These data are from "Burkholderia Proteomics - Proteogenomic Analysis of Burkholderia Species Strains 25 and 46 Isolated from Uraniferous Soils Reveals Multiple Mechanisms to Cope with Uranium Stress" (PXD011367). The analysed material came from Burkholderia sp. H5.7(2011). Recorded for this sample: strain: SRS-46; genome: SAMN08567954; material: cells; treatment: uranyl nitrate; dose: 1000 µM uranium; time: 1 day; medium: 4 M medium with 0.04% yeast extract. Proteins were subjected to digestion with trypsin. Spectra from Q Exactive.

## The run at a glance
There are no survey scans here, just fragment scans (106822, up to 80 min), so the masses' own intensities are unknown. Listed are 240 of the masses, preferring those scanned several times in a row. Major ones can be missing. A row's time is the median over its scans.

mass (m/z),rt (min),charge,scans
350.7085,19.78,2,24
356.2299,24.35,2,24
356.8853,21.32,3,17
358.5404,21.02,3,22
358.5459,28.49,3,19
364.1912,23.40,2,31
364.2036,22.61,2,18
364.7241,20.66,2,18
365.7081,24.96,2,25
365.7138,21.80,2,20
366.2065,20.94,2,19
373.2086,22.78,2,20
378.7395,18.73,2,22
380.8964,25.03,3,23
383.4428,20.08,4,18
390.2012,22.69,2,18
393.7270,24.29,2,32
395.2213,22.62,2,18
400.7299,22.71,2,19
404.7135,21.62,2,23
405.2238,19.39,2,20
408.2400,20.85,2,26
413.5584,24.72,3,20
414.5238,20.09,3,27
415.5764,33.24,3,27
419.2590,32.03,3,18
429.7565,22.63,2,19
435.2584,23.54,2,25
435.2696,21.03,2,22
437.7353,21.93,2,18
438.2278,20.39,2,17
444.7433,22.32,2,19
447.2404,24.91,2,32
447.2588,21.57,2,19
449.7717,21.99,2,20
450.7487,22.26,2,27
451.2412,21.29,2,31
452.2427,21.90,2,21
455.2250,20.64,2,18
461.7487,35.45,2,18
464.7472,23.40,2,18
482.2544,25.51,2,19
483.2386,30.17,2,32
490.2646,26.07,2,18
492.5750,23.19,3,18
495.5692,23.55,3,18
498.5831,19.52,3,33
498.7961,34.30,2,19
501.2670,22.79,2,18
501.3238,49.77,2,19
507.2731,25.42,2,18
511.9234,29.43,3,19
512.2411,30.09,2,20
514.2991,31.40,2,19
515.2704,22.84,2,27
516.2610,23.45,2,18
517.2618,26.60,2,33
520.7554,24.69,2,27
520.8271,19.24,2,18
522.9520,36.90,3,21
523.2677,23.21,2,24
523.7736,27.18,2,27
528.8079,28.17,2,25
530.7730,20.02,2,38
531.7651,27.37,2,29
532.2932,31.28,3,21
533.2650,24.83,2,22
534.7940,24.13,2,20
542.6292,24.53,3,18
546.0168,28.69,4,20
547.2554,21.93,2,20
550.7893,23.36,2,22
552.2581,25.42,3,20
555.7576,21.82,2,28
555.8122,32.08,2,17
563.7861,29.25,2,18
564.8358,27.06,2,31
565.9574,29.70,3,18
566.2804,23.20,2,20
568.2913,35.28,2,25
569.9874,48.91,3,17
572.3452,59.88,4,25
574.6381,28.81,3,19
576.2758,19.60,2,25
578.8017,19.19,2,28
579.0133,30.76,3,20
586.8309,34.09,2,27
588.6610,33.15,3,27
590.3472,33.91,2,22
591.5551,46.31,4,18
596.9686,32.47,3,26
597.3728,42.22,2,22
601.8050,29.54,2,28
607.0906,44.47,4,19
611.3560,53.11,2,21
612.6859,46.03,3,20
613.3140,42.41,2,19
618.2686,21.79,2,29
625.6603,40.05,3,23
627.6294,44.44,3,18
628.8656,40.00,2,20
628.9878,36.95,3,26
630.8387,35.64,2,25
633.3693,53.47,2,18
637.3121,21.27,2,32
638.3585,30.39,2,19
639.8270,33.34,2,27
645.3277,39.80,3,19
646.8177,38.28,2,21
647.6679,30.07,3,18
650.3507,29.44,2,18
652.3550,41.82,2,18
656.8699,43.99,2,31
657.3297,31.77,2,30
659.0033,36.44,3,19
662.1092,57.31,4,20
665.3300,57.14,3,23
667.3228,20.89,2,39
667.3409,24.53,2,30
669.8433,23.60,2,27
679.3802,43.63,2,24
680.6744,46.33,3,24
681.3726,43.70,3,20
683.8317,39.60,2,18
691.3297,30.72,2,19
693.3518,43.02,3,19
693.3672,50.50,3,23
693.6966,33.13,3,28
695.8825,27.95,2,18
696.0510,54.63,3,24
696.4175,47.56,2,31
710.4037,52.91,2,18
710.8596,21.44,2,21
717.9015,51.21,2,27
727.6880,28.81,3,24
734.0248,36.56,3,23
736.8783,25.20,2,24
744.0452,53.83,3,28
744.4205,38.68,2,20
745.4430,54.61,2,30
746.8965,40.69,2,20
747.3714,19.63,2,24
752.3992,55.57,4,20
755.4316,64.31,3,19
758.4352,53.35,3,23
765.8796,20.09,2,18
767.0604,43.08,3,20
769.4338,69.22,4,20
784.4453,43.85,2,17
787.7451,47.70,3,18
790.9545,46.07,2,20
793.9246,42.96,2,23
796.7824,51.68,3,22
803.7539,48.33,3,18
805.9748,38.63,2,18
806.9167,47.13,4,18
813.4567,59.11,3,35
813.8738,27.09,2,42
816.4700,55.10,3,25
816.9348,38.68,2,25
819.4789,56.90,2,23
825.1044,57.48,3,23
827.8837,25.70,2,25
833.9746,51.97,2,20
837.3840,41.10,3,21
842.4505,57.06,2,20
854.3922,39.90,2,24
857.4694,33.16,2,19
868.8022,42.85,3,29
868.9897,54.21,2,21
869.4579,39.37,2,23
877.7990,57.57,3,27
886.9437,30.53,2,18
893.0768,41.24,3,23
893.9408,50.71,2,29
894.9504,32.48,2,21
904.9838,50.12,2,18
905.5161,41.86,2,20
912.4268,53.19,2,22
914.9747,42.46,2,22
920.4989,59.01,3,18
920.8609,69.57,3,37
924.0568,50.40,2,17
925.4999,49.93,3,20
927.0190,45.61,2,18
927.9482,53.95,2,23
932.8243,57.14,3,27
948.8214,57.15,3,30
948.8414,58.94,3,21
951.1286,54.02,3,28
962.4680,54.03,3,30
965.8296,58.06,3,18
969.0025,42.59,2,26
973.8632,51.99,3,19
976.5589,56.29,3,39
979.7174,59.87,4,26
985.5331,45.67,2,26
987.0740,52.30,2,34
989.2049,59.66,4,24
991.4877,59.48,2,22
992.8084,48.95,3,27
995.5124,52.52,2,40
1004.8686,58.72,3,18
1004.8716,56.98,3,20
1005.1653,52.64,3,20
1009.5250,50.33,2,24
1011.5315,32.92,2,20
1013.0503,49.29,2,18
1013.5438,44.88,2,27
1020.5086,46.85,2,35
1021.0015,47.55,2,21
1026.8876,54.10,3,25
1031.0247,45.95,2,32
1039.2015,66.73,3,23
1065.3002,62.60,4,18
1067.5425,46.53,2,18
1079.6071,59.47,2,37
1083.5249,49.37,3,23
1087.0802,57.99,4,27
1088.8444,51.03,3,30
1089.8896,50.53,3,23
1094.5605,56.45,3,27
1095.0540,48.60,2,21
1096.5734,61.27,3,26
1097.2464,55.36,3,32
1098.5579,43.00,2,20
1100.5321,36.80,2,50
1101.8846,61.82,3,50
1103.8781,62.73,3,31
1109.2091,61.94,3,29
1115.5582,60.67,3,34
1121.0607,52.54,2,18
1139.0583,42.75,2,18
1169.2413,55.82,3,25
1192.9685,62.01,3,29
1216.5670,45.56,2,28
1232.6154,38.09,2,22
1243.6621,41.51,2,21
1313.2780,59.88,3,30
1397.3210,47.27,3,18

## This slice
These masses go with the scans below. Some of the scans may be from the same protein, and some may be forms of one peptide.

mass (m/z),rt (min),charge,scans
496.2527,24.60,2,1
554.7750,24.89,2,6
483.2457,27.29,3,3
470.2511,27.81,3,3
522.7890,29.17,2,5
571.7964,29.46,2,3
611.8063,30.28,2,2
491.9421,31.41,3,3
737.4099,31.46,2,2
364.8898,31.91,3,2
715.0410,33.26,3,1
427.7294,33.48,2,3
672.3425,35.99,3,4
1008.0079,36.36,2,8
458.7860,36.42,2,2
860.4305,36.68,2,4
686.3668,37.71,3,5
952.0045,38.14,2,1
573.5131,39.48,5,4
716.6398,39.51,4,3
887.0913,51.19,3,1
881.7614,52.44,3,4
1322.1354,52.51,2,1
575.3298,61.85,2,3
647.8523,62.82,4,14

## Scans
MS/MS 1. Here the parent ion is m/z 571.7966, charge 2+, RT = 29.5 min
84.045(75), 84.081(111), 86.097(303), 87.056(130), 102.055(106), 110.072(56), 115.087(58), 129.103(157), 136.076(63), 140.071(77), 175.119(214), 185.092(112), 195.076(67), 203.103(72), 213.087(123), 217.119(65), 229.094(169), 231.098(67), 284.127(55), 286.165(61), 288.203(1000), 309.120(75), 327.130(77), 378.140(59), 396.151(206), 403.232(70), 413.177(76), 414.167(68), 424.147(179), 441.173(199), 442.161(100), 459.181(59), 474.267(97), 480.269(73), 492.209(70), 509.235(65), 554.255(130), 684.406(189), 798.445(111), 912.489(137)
Peak labels: 84.045 -> Imm-E-H2O, 86.097 -> Imm-L/I, 87.056 -> Imm-N, 102.055 -> a1, 175.119 -> y1, 203.103 -> a2, 213.087 -> b2-H2O, 229.094 -> int(NN), 231.098 -> b2, 284.127 -> int(PAD), 286.165 -> y5^2+, 288.203 -> y2, 327.130 -> b3-H2O, 403.232 -> y3, 441.173 -> b4-H2O, 442.161 -> b4-NH3, 459.181 -> b4, 474.267 -> y4, 554.255 -> b5-H2O, 684.406 -> y6, 798.445 -> y7, 912.489 -> y8
Sequence: ETNNLPADLR
Certainty: 0.99
Protein: Fructose-1,6-bisphosphatase class 1 (fbp, A0AB74DCR4, Burkholderia ubonensis)

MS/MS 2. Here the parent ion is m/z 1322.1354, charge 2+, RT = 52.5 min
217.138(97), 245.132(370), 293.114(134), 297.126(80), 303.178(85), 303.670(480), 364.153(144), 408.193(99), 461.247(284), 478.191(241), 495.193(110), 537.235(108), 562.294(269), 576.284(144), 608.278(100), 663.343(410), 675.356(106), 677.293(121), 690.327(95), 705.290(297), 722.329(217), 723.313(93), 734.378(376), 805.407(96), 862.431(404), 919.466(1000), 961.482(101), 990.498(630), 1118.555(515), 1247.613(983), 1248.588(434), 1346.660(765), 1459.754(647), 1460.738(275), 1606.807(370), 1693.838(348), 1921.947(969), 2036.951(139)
Peak labels: 217.138 -> a2, 245.132 -> b2, 293.114 -> int(YE), 303.178 -> y2, 364.153 -> int(YEA), 408.193 -> b3, 461.247 -> y4, 478.191 -> int(YEAN), 495.193 -> int(MYEA), 537.235 -> b4, 562.294 -> y5, 576.284 -> int(PMSFI), 608.278 -> b5, 663.343 -> y6, 675.356 -> int(PMSFIV), 705.290 -> b6-NH3, 722.329 -> b6, 734.378 -> y7, 805.407 -> y8, 862.431 -> y9, 919.466 -> y10, 961.482 -> y19^2+, 990.498 -> y11, 1118.555 -> y12, 1247.613 -> y13, 1346.660 -> y14, 1459.754 -> y15, 1606.807 -> y16, 1693.838 -> y17, 1921.947 -> y19
Sequence: LMYEANPMSFIVEQAGGAATTGTQR
Certainty: 0.99
Protein: Fructose-1,6-bisphosphatase class 1 (fbp, A0AB74DCR4, Burkholderia ubonensis)

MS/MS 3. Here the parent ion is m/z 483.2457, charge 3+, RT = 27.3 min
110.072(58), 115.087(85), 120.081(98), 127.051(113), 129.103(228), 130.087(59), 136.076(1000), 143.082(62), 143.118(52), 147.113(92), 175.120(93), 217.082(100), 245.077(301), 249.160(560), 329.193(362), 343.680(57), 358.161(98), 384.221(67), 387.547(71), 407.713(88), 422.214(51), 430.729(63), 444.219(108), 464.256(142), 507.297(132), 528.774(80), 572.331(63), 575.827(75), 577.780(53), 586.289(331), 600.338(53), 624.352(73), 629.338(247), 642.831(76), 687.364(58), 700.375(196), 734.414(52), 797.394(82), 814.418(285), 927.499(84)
Peak labels: 136.076 -> Imm-Y, 175.120 -> y1, 217.082 -> int(DE-CO), 245.077 -> int(DE), 249.160 -> a2, 329.193 -> y3, 358.161 -> int(IDE), 407.713 -> y8^2+, 444.219 -> y4, 464.256 -> y9^2+, 528.774 -> y10^2+, 577.780 -> y11-NH3^2+, 586.289 -> y11^2+, 629.338 -> y6, 642.831 -> y12^2+, 700.375 -> y7, 797.394 -> y8-NH3, 814.418 -> y8, 927.499 -> y9
Sequence: YIDELNAGKDGPR
Certainty: 0.99
Protein: Fructose-1,6-bisphosphatase class 1 (fbp, A0AB74DCR4, Burkholderia ubonensis)

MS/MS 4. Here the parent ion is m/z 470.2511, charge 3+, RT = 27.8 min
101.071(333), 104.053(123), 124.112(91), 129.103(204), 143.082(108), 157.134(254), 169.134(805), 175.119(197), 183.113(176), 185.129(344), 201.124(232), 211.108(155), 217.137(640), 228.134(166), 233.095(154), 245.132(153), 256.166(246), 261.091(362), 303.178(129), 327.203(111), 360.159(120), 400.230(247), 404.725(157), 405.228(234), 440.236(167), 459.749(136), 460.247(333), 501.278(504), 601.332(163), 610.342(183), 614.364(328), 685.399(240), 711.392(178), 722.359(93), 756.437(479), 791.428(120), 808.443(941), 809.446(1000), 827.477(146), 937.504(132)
Peak labels: 101.071 -> Imm-Q, 104.053 -> Imm-M, 175.119 -> y1, 217.137 -> a2, 245.132 -> b2, 303.178 -> y2, 360.159 -> int(MEV), 404.725 -> y7^2+, 440.236 -> y3, 459.749 -> y8-H2O^2+, 610.342 -> y5, 711.392 -> y6, 808.443 -> y7
Sequence: IMEVQPTGLHQR
Certainty: 0.99
Protein: Fructose-1,6-bisphosphatase class 1 (fbp, A0AB74DCR4, Burkholderia ubonensis)

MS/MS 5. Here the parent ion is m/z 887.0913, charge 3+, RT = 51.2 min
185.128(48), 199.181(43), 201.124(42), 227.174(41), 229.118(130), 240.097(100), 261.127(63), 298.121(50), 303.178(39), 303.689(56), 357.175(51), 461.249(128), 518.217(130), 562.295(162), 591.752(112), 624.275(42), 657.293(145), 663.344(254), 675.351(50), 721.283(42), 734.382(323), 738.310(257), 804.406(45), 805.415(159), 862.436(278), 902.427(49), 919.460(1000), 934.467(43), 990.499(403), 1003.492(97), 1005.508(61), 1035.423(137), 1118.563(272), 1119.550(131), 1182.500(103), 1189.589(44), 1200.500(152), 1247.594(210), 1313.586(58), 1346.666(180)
Compared with scan 2, the neutral mass is about 16.00 Da heavier. The peaks in common include that scan's y7, y8, y9, y10, y11, y12, y13 and y14. Moved by the same mass: that scan's b2 to 261.127, b5 to 624.275, b6 to 738.310.
Peak labels: 201.124 -> int(VE-CO), 229.118 -> int(VE), 261.127 -> b2, 303.178 -> y2, 357.175 -> int(VEQ), 461.249 -> y4, 562.295 -> y5, 624.275 -> b5, 663.344 -> y6, 675.351 -> int(PMSFIV), 721.283 -> b6-NH3, 734.382 -> y7, 738.310 -> b6, 805.415 -> y8, 862.436 -> y9, 902.427 -> y10-NH3, 919.460 -> y10, 990.499 -> y11, 1035.423 -> b9-H2O, 1118.563 -> y12, 1182.500 -> b10-H2O, 1200.500 -> b10, 1247.594 -> y13, 1313.586 -> b11, 1346.666 -> y14
Sequence: LM(ox)YEANPMSFIVEQAGGAATTGTQR
Certainty: 0.99
Protein: Fructose-1,6-bisphosphatase class 1 (fbp, A0AB74DCR4, Burkholderia ubonensis)

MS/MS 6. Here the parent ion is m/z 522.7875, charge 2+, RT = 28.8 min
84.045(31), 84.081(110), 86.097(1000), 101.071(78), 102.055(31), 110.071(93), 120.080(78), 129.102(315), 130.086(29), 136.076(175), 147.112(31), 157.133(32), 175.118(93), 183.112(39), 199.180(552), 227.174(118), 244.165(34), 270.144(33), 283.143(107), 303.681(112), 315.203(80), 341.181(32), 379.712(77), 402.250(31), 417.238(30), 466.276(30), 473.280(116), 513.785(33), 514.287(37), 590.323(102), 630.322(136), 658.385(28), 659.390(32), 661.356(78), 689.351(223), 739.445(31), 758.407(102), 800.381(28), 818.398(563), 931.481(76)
Peak labels: 84.045 -> Imm-E-H2O, 86.097 -> Imm-L/I, 102.055 -> Imm-E, 175.118 -> y1, 199.180 -> a2, 227.174 -> b2, 473.280 -> y4, 513.785 -> parent-H2O^2+, 514.287 -> parent-H2O^2+ M+1, 689.351 -> y6, 800.381 -> y7-H2O, 818.398 -> y7, 931.481 -> y8
Sequence: LIESEALNR
Certainty: 0.99
Protein: Virulence sensor protein BvgS (DM43_1815, A0AA88Z1P3, Burkholderia cepacia)

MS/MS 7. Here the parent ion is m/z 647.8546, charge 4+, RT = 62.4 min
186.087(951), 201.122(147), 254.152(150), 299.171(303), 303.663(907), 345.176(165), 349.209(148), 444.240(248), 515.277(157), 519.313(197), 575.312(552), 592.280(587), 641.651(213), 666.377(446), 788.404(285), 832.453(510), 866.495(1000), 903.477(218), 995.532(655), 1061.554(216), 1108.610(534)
Peak labels: no assignments
Sequence: unknown

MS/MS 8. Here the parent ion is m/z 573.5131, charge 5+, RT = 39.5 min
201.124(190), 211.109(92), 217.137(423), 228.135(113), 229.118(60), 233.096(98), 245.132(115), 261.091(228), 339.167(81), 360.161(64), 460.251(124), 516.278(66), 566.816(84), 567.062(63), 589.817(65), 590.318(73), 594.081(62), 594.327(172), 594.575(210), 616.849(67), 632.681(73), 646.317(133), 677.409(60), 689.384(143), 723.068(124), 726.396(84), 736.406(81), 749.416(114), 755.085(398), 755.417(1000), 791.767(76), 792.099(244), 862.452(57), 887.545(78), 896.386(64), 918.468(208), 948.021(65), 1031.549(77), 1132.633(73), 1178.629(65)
Peak labels: 217.137 -> a2, 245.132 -> b2, 360.161 -> int(MEV), 516.278 -> y9^2+, 589.817 -> y10^2+, 590.318 -> y10^2+ M+1, 646.317 -> y5, 736.406 -> b13-H2O^2+, 755.085 -> y20^3+, 755.417 -> y20^3+ M+1, 918.468 -> y8, 948.021 -> y16^2+, 1031.549 -> y9, 1178.629 -> y10
Sequence: IMEVQPTGLHQRVPVFLGSKNEVER
Certainty: 0.90
Protein: Fructose-1,6-bisphosphatase class 1 (fbp, A0AB74DCR4, Burkholderia ubonensis)

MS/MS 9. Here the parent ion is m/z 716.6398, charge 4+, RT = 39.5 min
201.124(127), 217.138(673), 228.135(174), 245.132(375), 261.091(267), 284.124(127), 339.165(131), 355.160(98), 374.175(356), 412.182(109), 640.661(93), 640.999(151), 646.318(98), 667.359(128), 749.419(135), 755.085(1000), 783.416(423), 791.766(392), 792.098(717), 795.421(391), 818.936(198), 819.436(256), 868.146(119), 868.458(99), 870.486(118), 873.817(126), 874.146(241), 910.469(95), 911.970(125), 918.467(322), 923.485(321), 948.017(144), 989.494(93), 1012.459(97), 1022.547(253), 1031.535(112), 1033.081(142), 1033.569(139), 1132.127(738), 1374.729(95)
The same neutral mass as scan 8, in a different charge state and at about the same time. The peaks in common include scan 8's b2, y5, y8, y16^2+ and y20^3+.
Peak labels: 217.138 -> a2, 228.135 -> int(VQ), 245.132 -> b2, 261.091 -> int(ME), 374.175 -> b3, 646.318 -> y5, 755.085 -> y20^3+, 870.486 -> y15-H2O^2+, 873.817 -> y23^3+, 874.146 -> y23^3+ M+1, 918.467 -> y8, 948.017 -> y16^2+, 1033.081 -> y18^2+, 1132.127 -> y20^2+, 1374.729 -> y12
Sequence: IMEVQPTGLHQRVPVFLGSKNEVER
Certainty: 0.90
Protein: Fructose-1,6-bisphosphatase class 1 (fbp, A0AB74DCR4, Burkholderia ubonensis)

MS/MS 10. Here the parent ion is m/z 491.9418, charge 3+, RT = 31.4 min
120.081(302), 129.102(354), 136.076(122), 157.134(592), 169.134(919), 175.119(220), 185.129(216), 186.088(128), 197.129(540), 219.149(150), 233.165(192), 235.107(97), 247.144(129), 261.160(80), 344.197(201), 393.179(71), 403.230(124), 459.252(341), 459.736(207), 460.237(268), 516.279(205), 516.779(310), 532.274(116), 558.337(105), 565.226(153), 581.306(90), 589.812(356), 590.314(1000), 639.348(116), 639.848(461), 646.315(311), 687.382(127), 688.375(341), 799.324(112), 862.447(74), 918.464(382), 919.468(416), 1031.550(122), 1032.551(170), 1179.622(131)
Compared with scan 8, this peptide measures about 1389.73 Da lighter. The peaks in common include scan 8's y5, y8, y9, y9^2+ and y10^2+.
Peak labels: 120.081 -> Imm-F, 169.134 -> a2, 175.119 -> y1, 197.129 -> b2, 344.197 -> int(PVF), 403.230 -> y3, 459.736 -> y8^2+, 516.279 -> y9^2+, 532.274 -> y4, 589.812 -> y10^2+, 639.348 -> y11^2+, 646.315 -> y5, 918.464 -> y8, 919.468 -> y8 M+1, 1031.550 -> y9
Sequence: VPVFLGSKNEVER
Certainty: 0.99
Protein: Fructose-1,6-bisphosphatase class 1 (fbp, A0AB74DCR4, Burkholderia ubonensis)

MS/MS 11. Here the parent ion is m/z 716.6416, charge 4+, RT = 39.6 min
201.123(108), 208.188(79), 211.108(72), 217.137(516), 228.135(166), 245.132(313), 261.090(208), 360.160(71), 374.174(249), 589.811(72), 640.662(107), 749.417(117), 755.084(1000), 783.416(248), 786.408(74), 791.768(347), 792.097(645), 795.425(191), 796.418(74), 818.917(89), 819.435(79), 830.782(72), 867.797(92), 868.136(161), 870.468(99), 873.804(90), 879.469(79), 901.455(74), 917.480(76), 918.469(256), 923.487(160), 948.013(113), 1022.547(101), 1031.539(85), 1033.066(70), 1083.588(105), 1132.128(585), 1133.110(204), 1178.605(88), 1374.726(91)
Same precursor as scan 9 and at about the same time. Recurring here: that scan's b3, y8, y12, y16^2+, y18^2+, y20^2+, y20^3+ and y23^3+.
Peak labels: 217.137 -> a2, 228.135 -> int(VQ), 245.132 -> b2, 261.090 -> int(ME), 360.160 -> int(MEV), 374.174 -> b3, 589.811 -> y10^2+, 755.084 -> y20^3+, 830.782 -> y22^3+, 870.468 -> y15-H2O^2+, 873.804 -> y23^3+, 879.469 -> y15^2+, 901.455 -> y8-NH3, 917.480 -> y24^3+, 918.469 -> y8, 948.013 -> y16^2+, 1031.539 -> y9, 1033.066 -> y18^2+, 1083.588 -> y19^2+, 1132.128 -> y20^2+, 1178.605 -> y10, 1374.726 -> y12
Sequence: IMEVQPTGLHQRVPVFLGSKNEVER
Certainty: 0.99
Protein: Fructose-1,6-bisphosphatase class 1 (fbp, A0AB74DCR4, Burkholderia ubonensis)

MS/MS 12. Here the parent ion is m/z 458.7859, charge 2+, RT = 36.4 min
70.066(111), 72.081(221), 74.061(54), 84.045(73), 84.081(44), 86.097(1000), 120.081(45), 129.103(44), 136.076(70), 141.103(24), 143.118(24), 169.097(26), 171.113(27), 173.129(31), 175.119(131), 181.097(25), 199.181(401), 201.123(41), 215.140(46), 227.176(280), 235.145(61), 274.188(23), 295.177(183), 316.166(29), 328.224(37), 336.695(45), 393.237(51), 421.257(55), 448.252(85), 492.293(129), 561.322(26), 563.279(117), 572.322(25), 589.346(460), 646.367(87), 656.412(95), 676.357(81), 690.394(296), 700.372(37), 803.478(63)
Peak labels: 70.066 -> Imm-P, 72.081 -> Imm-V, 74.061 -> Imm-T, 86.097 -> Imm-L/I, 120.081 -> Imm-F, 141.103 -> int(PA-CO), 169.097 -> int(PA), 175.119 -> y1, 199.181 -> a2, 215.140 -> int(LT), 227.176 -> b2, 274.188 -> y2, 295.177 -> y5^2+, 316.166 -> int(PAF), 328.224 -> b3, 336.695 -> y6-H2O^2+, 393.237 -> y7-H2O^2+, 421.257 -> y3, 492.293 -> y4, 572.322 -> y5-NH3, 589.346 -> y5, 690.394 -> y6, 803.478 -> y7
Sequence: ILTPAFVR
Certainty: 0.99
Protein: Phosphoribosylglycinamide formyltransferase (purN, A0A8I1AP94, Burkholderia cepacia)

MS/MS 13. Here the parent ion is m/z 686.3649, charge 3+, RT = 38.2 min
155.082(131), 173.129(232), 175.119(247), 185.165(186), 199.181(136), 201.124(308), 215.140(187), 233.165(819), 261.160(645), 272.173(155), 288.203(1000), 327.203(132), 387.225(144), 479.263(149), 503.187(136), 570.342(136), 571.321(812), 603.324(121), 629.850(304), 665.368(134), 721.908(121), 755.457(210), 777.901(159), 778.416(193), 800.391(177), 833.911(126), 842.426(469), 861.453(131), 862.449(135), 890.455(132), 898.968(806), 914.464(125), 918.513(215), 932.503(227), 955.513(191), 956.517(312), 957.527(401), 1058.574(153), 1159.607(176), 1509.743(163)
Peak labels: 175.119 -> y1, 233.165 -> a2, 261.160 -> b2, 288.203 -> y2, 571.321 -> y5, 777.901 -> y13^2+, 833.911 -> y14-NH3^2+, 842.426 -> y14^2+, 890.455 -> y15-NH3^2+, 898.968 -> y15^2+, 955.513 -> y16^2+
Sequence: FLIEQQRETNNLPADLR
Certainty: 0.90
Protein: Fructose-1,6-bisphosphatase class 1 (fbp, A0AB74DCR4, Burkholderia ubonensis)

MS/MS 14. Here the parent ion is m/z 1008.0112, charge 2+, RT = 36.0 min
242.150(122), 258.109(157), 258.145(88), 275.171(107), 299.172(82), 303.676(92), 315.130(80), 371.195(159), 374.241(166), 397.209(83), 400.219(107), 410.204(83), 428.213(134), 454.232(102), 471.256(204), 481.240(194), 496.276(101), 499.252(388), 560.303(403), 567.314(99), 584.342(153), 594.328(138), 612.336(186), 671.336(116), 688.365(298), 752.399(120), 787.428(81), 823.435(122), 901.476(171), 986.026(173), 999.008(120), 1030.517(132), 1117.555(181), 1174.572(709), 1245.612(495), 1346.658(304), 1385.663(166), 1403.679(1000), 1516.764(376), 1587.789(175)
Peak labels: 242.150 -> b3, 258.109 -> int(GEA), 258.145 -> y2-NH3, 275.171 -> y2, 299.172 -> b4, 315.130 -> int(QGE), 371.195 -> int(ALGE), 374.241 -> y3, 400.219 -> a5, 410.204 -> b5-H2O, 428.213 -> b5, 471.256 -> a6, 481.240 -> b6-H2O, 499.252 -> b6, 560.303 -> y5, 584.342 -> a7, 594.328 -> b7-H2O, 612.336 -> b7, 671.336 -> y6-NH3, 688.365 -> y6, 752.399 -> b9-H2O, 787.428 -> y7, 823.435 -> b10-H2O, 901.476 -> y8, 999.008 -> parent-H2O^2+, 1030.517 -> y9, 1117.555 -> y10, 1174.572 -> y11, 1245.612 -> y12, 1346.658 -> y13, 1385.663 -> y14-H2O, 1403.679 -> y14, 1516.764 -> y15, 1587.789 -> y16
Sequence: GALGEALGTAGSENVQGEVQK
Certainty: 0.99
Protein: Fructose-1,6-bisphosphatase class 1 (fbp, A0AB74DCR4, Burkholderia ubonensis)

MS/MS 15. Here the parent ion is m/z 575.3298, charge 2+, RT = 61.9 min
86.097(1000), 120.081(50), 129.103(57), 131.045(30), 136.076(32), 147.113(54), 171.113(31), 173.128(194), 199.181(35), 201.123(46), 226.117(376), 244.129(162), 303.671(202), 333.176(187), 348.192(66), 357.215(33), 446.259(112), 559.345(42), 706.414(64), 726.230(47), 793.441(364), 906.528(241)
Peak labels: 86.097 -> Imm-L/I, 120.081 -> Imm-F, 129.103 -> y1-H2O, 131.045 -> b1, 147.113 -> y1, 171.113 -> int(LG), 173.128 -> int(LS-CO), 201.123 -> int(LS), 226.117 -> b2-H2O, 244.129 -> b2, 333.176 -> y3, 348.192 -> int(LSF), 357.215 -> b3, 446.259 -> y4, 559.345 -> y5, 706.414 -> y6, 793.441 -> y7, 906.528 -> y8
Sequence: (carb)-SILSFLLGEK
Certainty: 0.90
Protein: Cell division topological specificity factor (minE, A0A104J2H6, Burkholderia ubonensis)

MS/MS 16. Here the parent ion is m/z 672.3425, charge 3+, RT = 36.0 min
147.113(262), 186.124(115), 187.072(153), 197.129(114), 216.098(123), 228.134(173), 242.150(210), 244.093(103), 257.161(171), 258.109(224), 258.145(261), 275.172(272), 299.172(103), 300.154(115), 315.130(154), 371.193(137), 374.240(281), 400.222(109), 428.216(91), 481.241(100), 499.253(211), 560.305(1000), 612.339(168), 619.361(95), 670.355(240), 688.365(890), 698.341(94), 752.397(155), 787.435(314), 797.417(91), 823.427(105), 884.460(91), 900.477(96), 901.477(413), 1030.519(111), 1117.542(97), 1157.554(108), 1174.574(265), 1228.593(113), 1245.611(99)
Same neutral mass as scan 14, at another charge and at about the same time. Recurring here: scan 14's y5, y6, y7, y8, y9, y10, y11 and y12.
Peak labels: 147.113 -> y1, 187.072 -> int(GE), 216.098 -> int(AGS), 228.134 -> int(VQ), 242.150 -> b3, 244.093 -> int(EN), 257.161 -> y2-H2O, 258.109 -> int(GEA), 258.145 -> y2-NH3, 275.172 -> y2, 299.172 -> b4, 300.154 -> int(LGE), 315.130 -> int(QGE), 371.193 -> int(ALGE), 374.240 -> y3, 400.222 -> a5, 428.216 -> b5, 481.241 -> b6-H2O, 499.253 -> b6, 560.305 -> y5, 612.339 -> b7, 670.355 -> y6-H2O, 688.365 -> y6, 752.397 -> b9-H2O, 787.435 -> y7, 823.427 -> b10-H2O, 901.477 -> y8, 1030.519 -> y9, 1117.542 -> y10, 1157.554 -> y11-NH3, 1174.574 -> y11, 1228.593 -> b14, 1245.611 -> y12
Sequence: GALGEALGTAGSENVQGEVQK
Certainty: 0.99
Protein: Fructose-1,6-bisphosphatase class 1 (fbp, A0AB74DCR4, Burkholderia ubonensis)

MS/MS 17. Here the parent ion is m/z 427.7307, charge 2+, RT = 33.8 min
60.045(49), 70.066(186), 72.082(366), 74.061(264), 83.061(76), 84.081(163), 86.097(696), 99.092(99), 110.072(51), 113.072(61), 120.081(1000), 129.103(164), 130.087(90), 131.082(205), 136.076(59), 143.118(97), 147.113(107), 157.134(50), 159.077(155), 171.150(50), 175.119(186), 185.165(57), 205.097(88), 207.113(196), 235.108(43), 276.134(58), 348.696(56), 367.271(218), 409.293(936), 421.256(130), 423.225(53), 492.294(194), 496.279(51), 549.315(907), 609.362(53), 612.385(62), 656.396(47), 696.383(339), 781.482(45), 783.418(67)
Peak labels: 60.045 -> Imm-S, 72.082 -> Imm-V, 120.081 -> Imm-F, 131.082 -> a2, 159.077 -> b2, 175.119 -> y1, 205.097 -> int(FG), 207.113 -> int(SF-CO), 235.108 -> int(SF), 276.134 -> int(FGA), 348.696 -> y6^2+, 421.256 -> y3, 492.294 -> y4, 549.315 -> y5, 696.383 -> y6, 783.418 -> y7
Sequence: ASFGAFVR
Certainty: 0.99
Protein: Ribosome maturation factor RimM (rimM, A0A1B4PQ64, Burkholderia cepacia)

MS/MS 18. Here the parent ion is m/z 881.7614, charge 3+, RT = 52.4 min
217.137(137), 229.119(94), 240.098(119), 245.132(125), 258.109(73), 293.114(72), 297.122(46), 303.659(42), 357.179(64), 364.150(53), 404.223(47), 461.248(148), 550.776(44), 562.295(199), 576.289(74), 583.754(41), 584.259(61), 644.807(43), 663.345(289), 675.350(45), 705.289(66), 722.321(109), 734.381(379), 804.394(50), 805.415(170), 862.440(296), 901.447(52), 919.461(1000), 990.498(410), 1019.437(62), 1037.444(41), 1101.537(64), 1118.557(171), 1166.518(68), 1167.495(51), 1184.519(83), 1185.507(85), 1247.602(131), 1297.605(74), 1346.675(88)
Same neutral mass as scan 2, at another charge and at about the same time. The peaks in common include scan 2's y7, y8, y9, y10, y11, y12, y13 and y14.
Peak labels: 217.137 -> a2, 229.119 -> int(VE), 240.098 -> int(EQ-H2O), 245.132 -> b2, 258.109 -> int(EQ), 293.114 -> int(YE), 357.179 -> int(VEQ), 364.150 -> int(YEA), 404.223 -> y3, 461.248 -> y4, 550.776 -> y12-H2O^2+, 562.295 -> y5, 576.289 -> int(PMSFI), 663.345 -> y6, 705.289 -> b6-NH3, 722.321 -> b6, 734.381 -> y7, 805.415 -> y8, 862.440 -> y9, 901.447 -> y10-H2O, 919.461 -> y10, 990.498 -> y11, 1019.437 -> b9-H2O, 1037.444 -> b9, 1101.537 -> y12-NH3, 1118.557 -> y12, 1167.495 -> b10-NH3, 1184.519 -> b10, 1247.602 -> y13, 1297.605 -> b11, 1346.675 -> y14
Sequence: LMYEANPMSFIVEQAGGAATTGTQR
Certainty: 0.99
Protein: Fructose-1,6-bisphosphatase class 1 (fbp, A0AB74DCR4, Burkholderia ubonensis)

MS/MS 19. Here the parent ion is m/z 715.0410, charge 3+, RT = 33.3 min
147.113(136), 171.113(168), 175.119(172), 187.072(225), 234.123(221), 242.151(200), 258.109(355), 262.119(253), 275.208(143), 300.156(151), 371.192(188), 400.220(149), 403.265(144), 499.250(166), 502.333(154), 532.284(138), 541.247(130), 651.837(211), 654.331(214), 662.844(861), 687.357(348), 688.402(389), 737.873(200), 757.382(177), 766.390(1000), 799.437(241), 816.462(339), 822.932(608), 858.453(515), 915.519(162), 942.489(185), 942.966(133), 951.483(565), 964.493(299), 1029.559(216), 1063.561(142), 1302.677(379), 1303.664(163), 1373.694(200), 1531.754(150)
Relative to scan 14, this peptide measures about 128.09 Da heavier. Shared peaks include that scan's b3 and b6. Moved by the same mass: scan 14's y2 to 403.265 (y3 here), y3 to 502.333 (y4 here), y5 to 688.402 (y6 here), y6 to 816.462 (y7 here), y7 to 915.519 (y8 here).
Peak labels: 147.113 -> y1, 171.113 -> int(LG), 187.072 -> int(GE), 242.151 -> b3, 258.109 -> int(GEA), 275.208 -> y2, 300.156 -> int(LGE), 371.192 -> int(ALGE), 400.220 -> y7-NH3^2+, 403.265 -> y3, 499.250 -> b6, 502.333 -> y4, 651.837 -> y12^2+, 687.357 -> y13^2+, 688.402 -> y6, 737.873 -> y14^2+, 757.382 -> y15-H2O^2+, 766.390 -> y15^2+, 799.437 -> y7-NH3, 816.462 -> y7, 822.932 -> y16^2+, 858.453 -> y17^2+, 915.519 -> y8, 942.489 -> y19-H2O^2+, 942.966 -> y19-NH3^2+, 951.483 -> y19^2+, 1029.559 -> y9, 1302.677 -> y12, 1373.694 -> y13, 1531.754 -> y15
Sequence: GALGEALGTAGSENVQGEVQKK
Certainty: 0.99
Protein: Fructose-1,6-bisphosphatase class 1 (fbp, A0AB74DCR4, Burkholderia ubonensis)

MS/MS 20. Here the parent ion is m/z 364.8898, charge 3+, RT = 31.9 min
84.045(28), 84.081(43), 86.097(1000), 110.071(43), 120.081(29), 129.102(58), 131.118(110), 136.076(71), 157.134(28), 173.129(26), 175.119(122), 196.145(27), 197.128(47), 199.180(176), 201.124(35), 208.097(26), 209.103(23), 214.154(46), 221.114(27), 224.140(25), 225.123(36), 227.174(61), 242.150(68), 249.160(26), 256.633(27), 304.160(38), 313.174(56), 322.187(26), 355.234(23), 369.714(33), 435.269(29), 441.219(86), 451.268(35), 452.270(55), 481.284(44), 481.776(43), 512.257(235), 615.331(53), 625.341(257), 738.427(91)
Peak labels: 84.045 -> Imm-E-H2O, 86.097 -> Imm-L/I, 110.071 -> Imm-H, 175.119 -> y1, 199.180 -> int(LI-CO), 209.103 -> int(AH), 214.154 -> a2, 221.114 -> y3^2+, 224.140 -> b2-H2O, 225.123 -> b2-NH3, 227.174 -> int(LI), 242.150 -> b2, 256.633 -> y4^2+, 304.160 -> y2, 313.174 -> y5^2+, 322.187 -> int(IAH), 355.234 -> b3, 369.714 -> y6^2+, 435.269 -> int(IIAH), 441.219 -> y3, 481.284 -> y8-H2O^2+, 481.776 -> y8-NH3^2+, 512.257 -> y4, 625.341 -> y5, 738.427 -> y6
Sequence: LQLIIAHER
Certainty: 0.99
Protein: Cell division topological specificity factor (minE, A0A104J2H6, Burkholderia ubonensis)

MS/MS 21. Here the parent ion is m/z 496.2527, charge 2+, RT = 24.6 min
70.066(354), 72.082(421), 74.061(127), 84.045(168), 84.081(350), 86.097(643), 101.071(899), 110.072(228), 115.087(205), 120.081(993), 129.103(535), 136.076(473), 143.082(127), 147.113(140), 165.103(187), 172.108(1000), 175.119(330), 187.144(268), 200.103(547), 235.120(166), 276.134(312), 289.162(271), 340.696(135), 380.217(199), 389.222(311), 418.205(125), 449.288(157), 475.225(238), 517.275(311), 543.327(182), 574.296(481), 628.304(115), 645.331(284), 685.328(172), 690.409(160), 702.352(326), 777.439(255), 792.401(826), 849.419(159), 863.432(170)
Peak labels: 72.082 -> Imm-V, 84.045 -> Imm-Q-NH3, 101.071 -> Imm-Q, 120.081 -> Imm-F, 175.119 -> y1, 418.205 -> b4, 475.225 -> b5, 517.275 -> y5, 574.296 -> b6, 685.328 -> y7-NH3, 702.352 -> y7
Sequence: AFAQGVDAGR
Certainty: 0.80
Other contenders: AAFQGVDAGR (confidence 0.20)
Two adjacent residues could be the other way round.
Protein: Thiazole synthase (thiG, A0AA88Z9E3, Burkholderia cepacia), if the peptide is right

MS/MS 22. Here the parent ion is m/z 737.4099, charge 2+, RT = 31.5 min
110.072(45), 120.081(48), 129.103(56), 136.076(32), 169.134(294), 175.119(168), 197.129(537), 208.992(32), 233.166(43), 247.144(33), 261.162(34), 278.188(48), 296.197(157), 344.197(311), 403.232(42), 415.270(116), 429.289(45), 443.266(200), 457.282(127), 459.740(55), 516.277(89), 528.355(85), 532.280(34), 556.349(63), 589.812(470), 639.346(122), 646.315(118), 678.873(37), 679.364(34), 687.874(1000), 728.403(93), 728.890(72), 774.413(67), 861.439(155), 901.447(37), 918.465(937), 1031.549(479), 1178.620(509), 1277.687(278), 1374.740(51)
The same neutral mass as scan 10, in a different charge state and at about the same time. Recurring here: that scan's y3, y5, y8, y8^2+, y9, y9^2+, y10^2+ and y11^2+.
Peak labels: 120.081 -> Imm-F, 169.134 -> a2, 175.119 -> y1, 197.129 -> b2, 233.166 -> int(FL-CO), 247.144 -> int(VF), 261.162 -> int(FL), 278.188 -> b3-H2O, 296.197 -> b3, 344.197 -> int(PVF), 403.232 -> y3, 415.270 -> a4, 443.266 -> b4, 457.282 -> int(PVFL), 459.740 -> y8^2+, 516.277 -> y9^2+, 528.355 -> a5, 556.349 -> b5, 589.812 -> y10^2+, 639.346 -> y11^2+, 646.315 -> y5, 678.873 -> y12-H2O^2+, 679.364 -> y12-NH3^2+, 687.874 -> y12^2+, 728.403 -> parent-H2O^2+, 728.890 -> parent-NH3^2+, 774.413 -> y6, 861.439 -> y7, 901.447 -> y8-NH3, 918.465 -> y8, 1031.549 -> y9, 1178.620 -> y10, 1277.687 -> y11, 1374.740 -> y12
Sequence: VPVFLGSKNEVER
Certainty: 0.99
Protein: Fructose-1,6-bisphosphatase class 1 (fbp, A0AB74DCR4, Burkholderia ubonensis)

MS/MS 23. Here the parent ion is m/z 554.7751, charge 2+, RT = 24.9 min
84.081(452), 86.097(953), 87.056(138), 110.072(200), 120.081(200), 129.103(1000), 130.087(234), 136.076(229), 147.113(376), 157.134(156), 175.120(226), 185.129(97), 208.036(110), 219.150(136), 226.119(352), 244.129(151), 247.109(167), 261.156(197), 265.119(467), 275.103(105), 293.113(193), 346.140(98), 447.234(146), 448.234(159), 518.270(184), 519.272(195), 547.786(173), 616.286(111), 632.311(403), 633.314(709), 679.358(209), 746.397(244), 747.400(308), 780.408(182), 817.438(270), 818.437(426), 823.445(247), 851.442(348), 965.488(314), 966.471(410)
Peak labels: 86.097 -> Imm-L/I, 87.056 -> Imm-N, 136.076 -> Imm-Y, 175.120 -> y1, 265.119 -> a2, 275.103 -> b2-H2O, 293.113 -> b2, 346.140 -> b3-H2O, 447.234 -> y4, 518.270 -> y5, 632.311 -> y6
Sequence: EYAINASNAR
Certainty: 0.99
Protein: Fructose-1,6-bisphosphatase class 1 (fbp, A0AB74DCR4, Burkholderia ubonensis)

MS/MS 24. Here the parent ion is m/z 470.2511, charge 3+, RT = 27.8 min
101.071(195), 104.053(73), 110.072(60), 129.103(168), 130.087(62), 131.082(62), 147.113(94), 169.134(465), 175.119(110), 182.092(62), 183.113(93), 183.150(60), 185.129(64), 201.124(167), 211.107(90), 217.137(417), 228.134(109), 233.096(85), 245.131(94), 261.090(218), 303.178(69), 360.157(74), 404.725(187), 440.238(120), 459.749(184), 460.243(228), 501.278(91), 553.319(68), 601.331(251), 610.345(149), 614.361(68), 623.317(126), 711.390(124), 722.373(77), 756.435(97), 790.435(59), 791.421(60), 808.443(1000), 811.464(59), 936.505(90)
Same precursor as scan 4 and at about the same time. Recurring here: scan 4's b2, y1, y2, y3, y5, y6, y7 and y7^2+.
Peak labels: 101.071 -> Imm-Q, 104.053 -> Imm-M, 110.072 -> Imm-H, 175.119 -> y1, 217.137 -> a2, 228.134 -> int(VQ), 233.096 -> int(ME-CO), 245.131 -> b2, 261.090 -> int(ME), 303.178 -> y2, 360.157 -> int(MEV), 404.725 -> y7^2+, 440.238 -> y3, 459.749 -> y8-H2O^2+, 460.243 -> y8-NH3^2+, 553.319 -> y4, 610.345 -> y5, 711.390 -> y6, 790.435 -> y7-H2O, 791.421 -> y7-NH3, 808.443 -> y7, 936.505 -> y8
Sequence: IMEVQPTGLHQR
Certainty: 0.99
Protein: Fructose-1,6-bisphosphatase class 1 (fbp, A0AB74DCR4, Burkholderia ubonensis)

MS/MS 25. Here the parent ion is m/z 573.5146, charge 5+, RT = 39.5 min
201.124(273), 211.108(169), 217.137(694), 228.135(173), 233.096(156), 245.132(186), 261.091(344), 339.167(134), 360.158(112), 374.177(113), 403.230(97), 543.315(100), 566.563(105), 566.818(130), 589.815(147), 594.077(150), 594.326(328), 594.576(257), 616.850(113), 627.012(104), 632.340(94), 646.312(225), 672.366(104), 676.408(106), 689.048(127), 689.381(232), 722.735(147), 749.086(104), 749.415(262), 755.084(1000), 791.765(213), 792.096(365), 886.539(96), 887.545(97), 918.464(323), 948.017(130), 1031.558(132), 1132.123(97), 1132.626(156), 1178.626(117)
The same neutral mass as scan 11, at another charge and at about the same time. Recurring here: scan 11's b3, y8, y9, y10, y10^2+, y16^2+, y20^2+ and y20^3+.
Peak labels: 217.137 -> a2, 228.135 -> int(VQ), 233.096 -> int(ME-CO), 245.132 -> b2, 261.091 -> int(ME), 360.158 -> int(MEV), 374.177 -> b3, 403.230 -> y3, 589.815 -> y10^2+, 632.340 -> y16^3+, 646.312 -> y5, 689.048 -> y18^3+, 689.381 -> y18^3+ M+1, 722.735 -> y19^3+, 755.084 -> y20^3+, 918.464 -> y8, 948.017 -> y16^2+, 1031.558 -> y9, 1132.123 -> y20^2+, 1132.626 -> y20^2+ M+1, 1178.626 -> y10
Sequence: IMEVQPTGLHQRVPVFLGSKNEVER
Certainty: 0.90
Protein: Fructose-1,6-bisphosphatase class 1 (fbp, A0AB74DCR4, Burkholderia ubonensis)

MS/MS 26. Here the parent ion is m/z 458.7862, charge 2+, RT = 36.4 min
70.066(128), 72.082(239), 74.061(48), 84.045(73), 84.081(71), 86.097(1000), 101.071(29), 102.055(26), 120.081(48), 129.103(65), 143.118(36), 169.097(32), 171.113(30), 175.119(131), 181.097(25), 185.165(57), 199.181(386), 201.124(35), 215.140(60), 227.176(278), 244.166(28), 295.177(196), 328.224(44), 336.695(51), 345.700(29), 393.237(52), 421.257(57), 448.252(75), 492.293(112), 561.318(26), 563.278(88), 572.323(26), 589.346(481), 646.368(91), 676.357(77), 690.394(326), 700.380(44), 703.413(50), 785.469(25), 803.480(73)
Same precursor as scan 12 and at about the same time. Recurring here: that scan's b3, y1, y3, y4, y5, y5^2+, y6 and y7.
Peak labels: 70.066 -> Imm-P, 72.082 -> Imm-V, 74.061 -> Imm-T, 86.097 -> Imm-L/I, 120.081 -> Imm-F, 169.097 -> int(PA), 175.119 -> y1, 199.181 -> a2, 215.140 -> int(LT), 227.176 -> b2, 295.177 -> y5^2+, 328.224 -> b3, 336.695 -> y6-H2O^2+, 345.700 -> y6^2+, 393.237 -> y7-H2O^2+, 421.257 -> y3, 492.293 -> y4, 572.323 -> y5-NH3, 589.346 -> y5, 690.394 -> y6, 785.469 -> y7-H2O, 803.480 -> y7
Sequence: ILTPAFVR
Certainty: 0.99
Protein: Phosphoribosylglycinamide formyltransferase (purN, A0A8I1AP94, Burkholderia cepacia)

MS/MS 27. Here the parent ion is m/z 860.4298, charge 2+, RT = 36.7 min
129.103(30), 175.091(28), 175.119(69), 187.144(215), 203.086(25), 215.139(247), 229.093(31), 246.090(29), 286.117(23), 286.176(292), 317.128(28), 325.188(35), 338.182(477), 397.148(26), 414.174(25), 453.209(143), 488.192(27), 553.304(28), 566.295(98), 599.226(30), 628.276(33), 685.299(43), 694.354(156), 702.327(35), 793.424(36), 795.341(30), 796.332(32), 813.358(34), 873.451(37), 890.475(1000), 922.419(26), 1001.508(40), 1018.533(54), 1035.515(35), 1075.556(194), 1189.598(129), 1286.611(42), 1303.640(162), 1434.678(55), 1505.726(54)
Peak labels: no assignments
Sequence: not identified

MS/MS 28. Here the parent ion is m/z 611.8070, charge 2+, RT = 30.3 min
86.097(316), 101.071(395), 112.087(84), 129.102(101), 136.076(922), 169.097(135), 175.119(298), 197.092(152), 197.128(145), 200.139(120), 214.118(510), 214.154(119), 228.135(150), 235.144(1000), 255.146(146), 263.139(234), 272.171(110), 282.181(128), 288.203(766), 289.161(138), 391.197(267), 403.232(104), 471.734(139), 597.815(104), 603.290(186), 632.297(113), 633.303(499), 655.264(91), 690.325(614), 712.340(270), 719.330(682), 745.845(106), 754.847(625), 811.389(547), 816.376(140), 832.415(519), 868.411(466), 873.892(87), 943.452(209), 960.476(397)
Peak labels: 86.097 -> Imm-L/I, 101.071 -> Imm-Q, 112.087 -> Imm-R-NH3, 136.076 -> Imm-Y, 175.119 -> y1, 200.139 -> int(VQ-CO), 228.135 -> int(VQ), 235.144 -> a2, 263.139 -> b2, 288.203 -> y2, 391.197 -> b3, 403.232 -> y3, 471.734 -> y8-H2O^2+, 603.290 -> parent-NH3^2+, 632.297 -> y5, 719.330 -> y6, 832.415 -> y7, 943.452 -> y8-NH3, 960.476 -> y8
Sequence: YVQISNDDIR
Certainty: 0.99
Protein: Cell division topological specificity factor (minE, A0A104J2H6, Burkholderia ubonensis)

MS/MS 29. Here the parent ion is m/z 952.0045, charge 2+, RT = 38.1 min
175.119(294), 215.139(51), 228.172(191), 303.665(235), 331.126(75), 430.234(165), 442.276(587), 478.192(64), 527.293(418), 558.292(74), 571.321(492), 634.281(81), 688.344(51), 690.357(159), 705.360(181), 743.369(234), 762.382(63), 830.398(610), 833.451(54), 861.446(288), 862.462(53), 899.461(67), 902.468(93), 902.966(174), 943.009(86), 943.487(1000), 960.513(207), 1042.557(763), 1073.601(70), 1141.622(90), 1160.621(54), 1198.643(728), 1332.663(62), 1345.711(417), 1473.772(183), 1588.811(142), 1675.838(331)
Peak labels: no assignments
Sequence: none found

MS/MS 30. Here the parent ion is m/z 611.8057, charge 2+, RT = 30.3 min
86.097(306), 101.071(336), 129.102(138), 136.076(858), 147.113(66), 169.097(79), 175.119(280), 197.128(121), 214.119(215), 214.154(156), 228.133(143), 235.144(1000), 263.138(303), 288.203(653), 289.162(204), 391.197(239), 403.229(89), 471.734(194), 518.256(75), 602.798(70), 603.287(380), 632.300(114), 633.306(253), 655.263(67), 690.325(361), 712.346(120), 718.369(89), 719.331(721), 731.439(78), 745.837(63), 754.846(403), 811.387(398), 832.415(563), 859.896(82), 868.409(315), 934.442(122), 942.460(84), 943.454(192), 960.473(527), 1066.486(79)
Same precursor as scan 28 and at about the same time. Shared peaks include scan 28's b3, y1, y2, y3, y5, y6, y7 and y8.
Peak labels: 86.097 -> Imm-L/I, 101.071 -> Imm-Q, 136.076 -> Imm-Y, 175.119 -> y1, 228.133 -> int(VQ), 235.144 -> a2, 263.138 -> b2, 288.203 -> y2, 391.197 -> b3, 403.229 -> y3, 471.734 -> y8-H2O^2+, 518.256 -> y4, 602.798 -> parent-H2O^2+, 603.287 -> parent-NH3^2+, 632.300 -> y5, 719.331 -> y6, 832.415 -> y7, 942.460 -> y8-H2O, 943.454 -> y8-NH3, 960.473 -> y8
Sequence: YVQISNDDIR
Certainty: 0.99
Protein: Cell division topological specificity factor (minE, A0A104J2H6, Burkholderia ubonensis)

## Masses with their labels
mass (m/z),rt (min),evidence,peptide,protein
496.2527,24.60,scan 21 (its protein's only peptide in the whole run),AFAQGVDAGR (uncertain),"thiG, if the peptide is right (rests on one peptide)"
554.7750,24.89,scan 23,EYAINASNAR,fbp
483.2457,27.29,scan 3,YIDELNAGKDGPR,fbp
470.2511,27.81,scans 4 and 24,IMEVQPTGLHQR,fbp
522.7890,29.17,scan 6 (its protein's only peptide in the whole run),LIESEALNR,Virulence sensor protein BvgS (A0AA88Z1P3) (rests on one peptide)
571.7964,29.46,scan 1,ETNNLPADLR,fbp
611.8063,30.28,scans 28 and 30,YVQISNDDIR,minE
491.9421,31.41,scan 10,VPVFLGSKNEVER,fbp
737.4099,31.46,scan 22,VPVFLGSKNEVER,fbp
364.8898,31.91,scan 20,LQLIIAHER,minE
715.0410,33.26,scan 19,GALGEALGTAGSENVQGEVQKK,fbp
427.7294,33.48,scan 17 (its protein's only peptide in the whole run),ASFGAFVR,rimM (rests on one peptide)
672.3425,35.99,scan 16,GALGEALGTAGSENVQGEVQK,fbp
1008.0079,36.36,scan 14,GALGEALGTAGSENVQGEVQK,fbp
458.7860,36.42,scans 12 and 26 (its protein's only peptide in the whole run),ILTPAFVR,purN (rests on one peptide)
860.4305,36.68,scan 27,unknown,-
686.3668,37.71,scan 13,FLIEQQRETNNLPADLR,fbp
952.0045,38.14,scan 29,unknown,-
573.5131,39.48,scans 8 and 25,IMEVQPTGLHQRVPVFLGSKNEVER,fbp
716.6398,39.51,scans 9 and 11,IMEVQPTGLHQRVPVFLGSKNEVER,fbp
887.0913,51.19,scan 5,LM(ox)YEANPMSFIVEQAGGAATTGTQR,fbp
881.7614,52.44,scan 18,LMYEANPMSFIVEQAGGAATTGTQR,fbp
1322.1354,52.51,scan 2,LMYEANPMSFIVEQAGGAATTGTQR,fbp
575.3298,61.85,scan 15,(carb)-SILSFLLGEK,minE
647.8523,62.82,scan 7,unknown,-

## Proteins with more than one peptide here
- Scans 1, 2, 3, 4, 5, 8, 9, 10, 11, 13, 14, 16, 18, 19, 22, 23, 24 and 25: 10 peptides of Fructose-1,6-bisphosphatase class 1 (fbp, A0AB74DCR4, Burkholderia ubonensis). These scans cover residues 12-28, 48-69, 206-215, 224-236 and 279-328 of its 337 residues.
- Scans 15, 20, 28 and 30: 3 peptides of Cell division topological specificity factor (minE, A0A104J2H6, Burkholderia ubonensis). These scans cover residues 2-11, 22-30 and 54-63 of its 84 residues.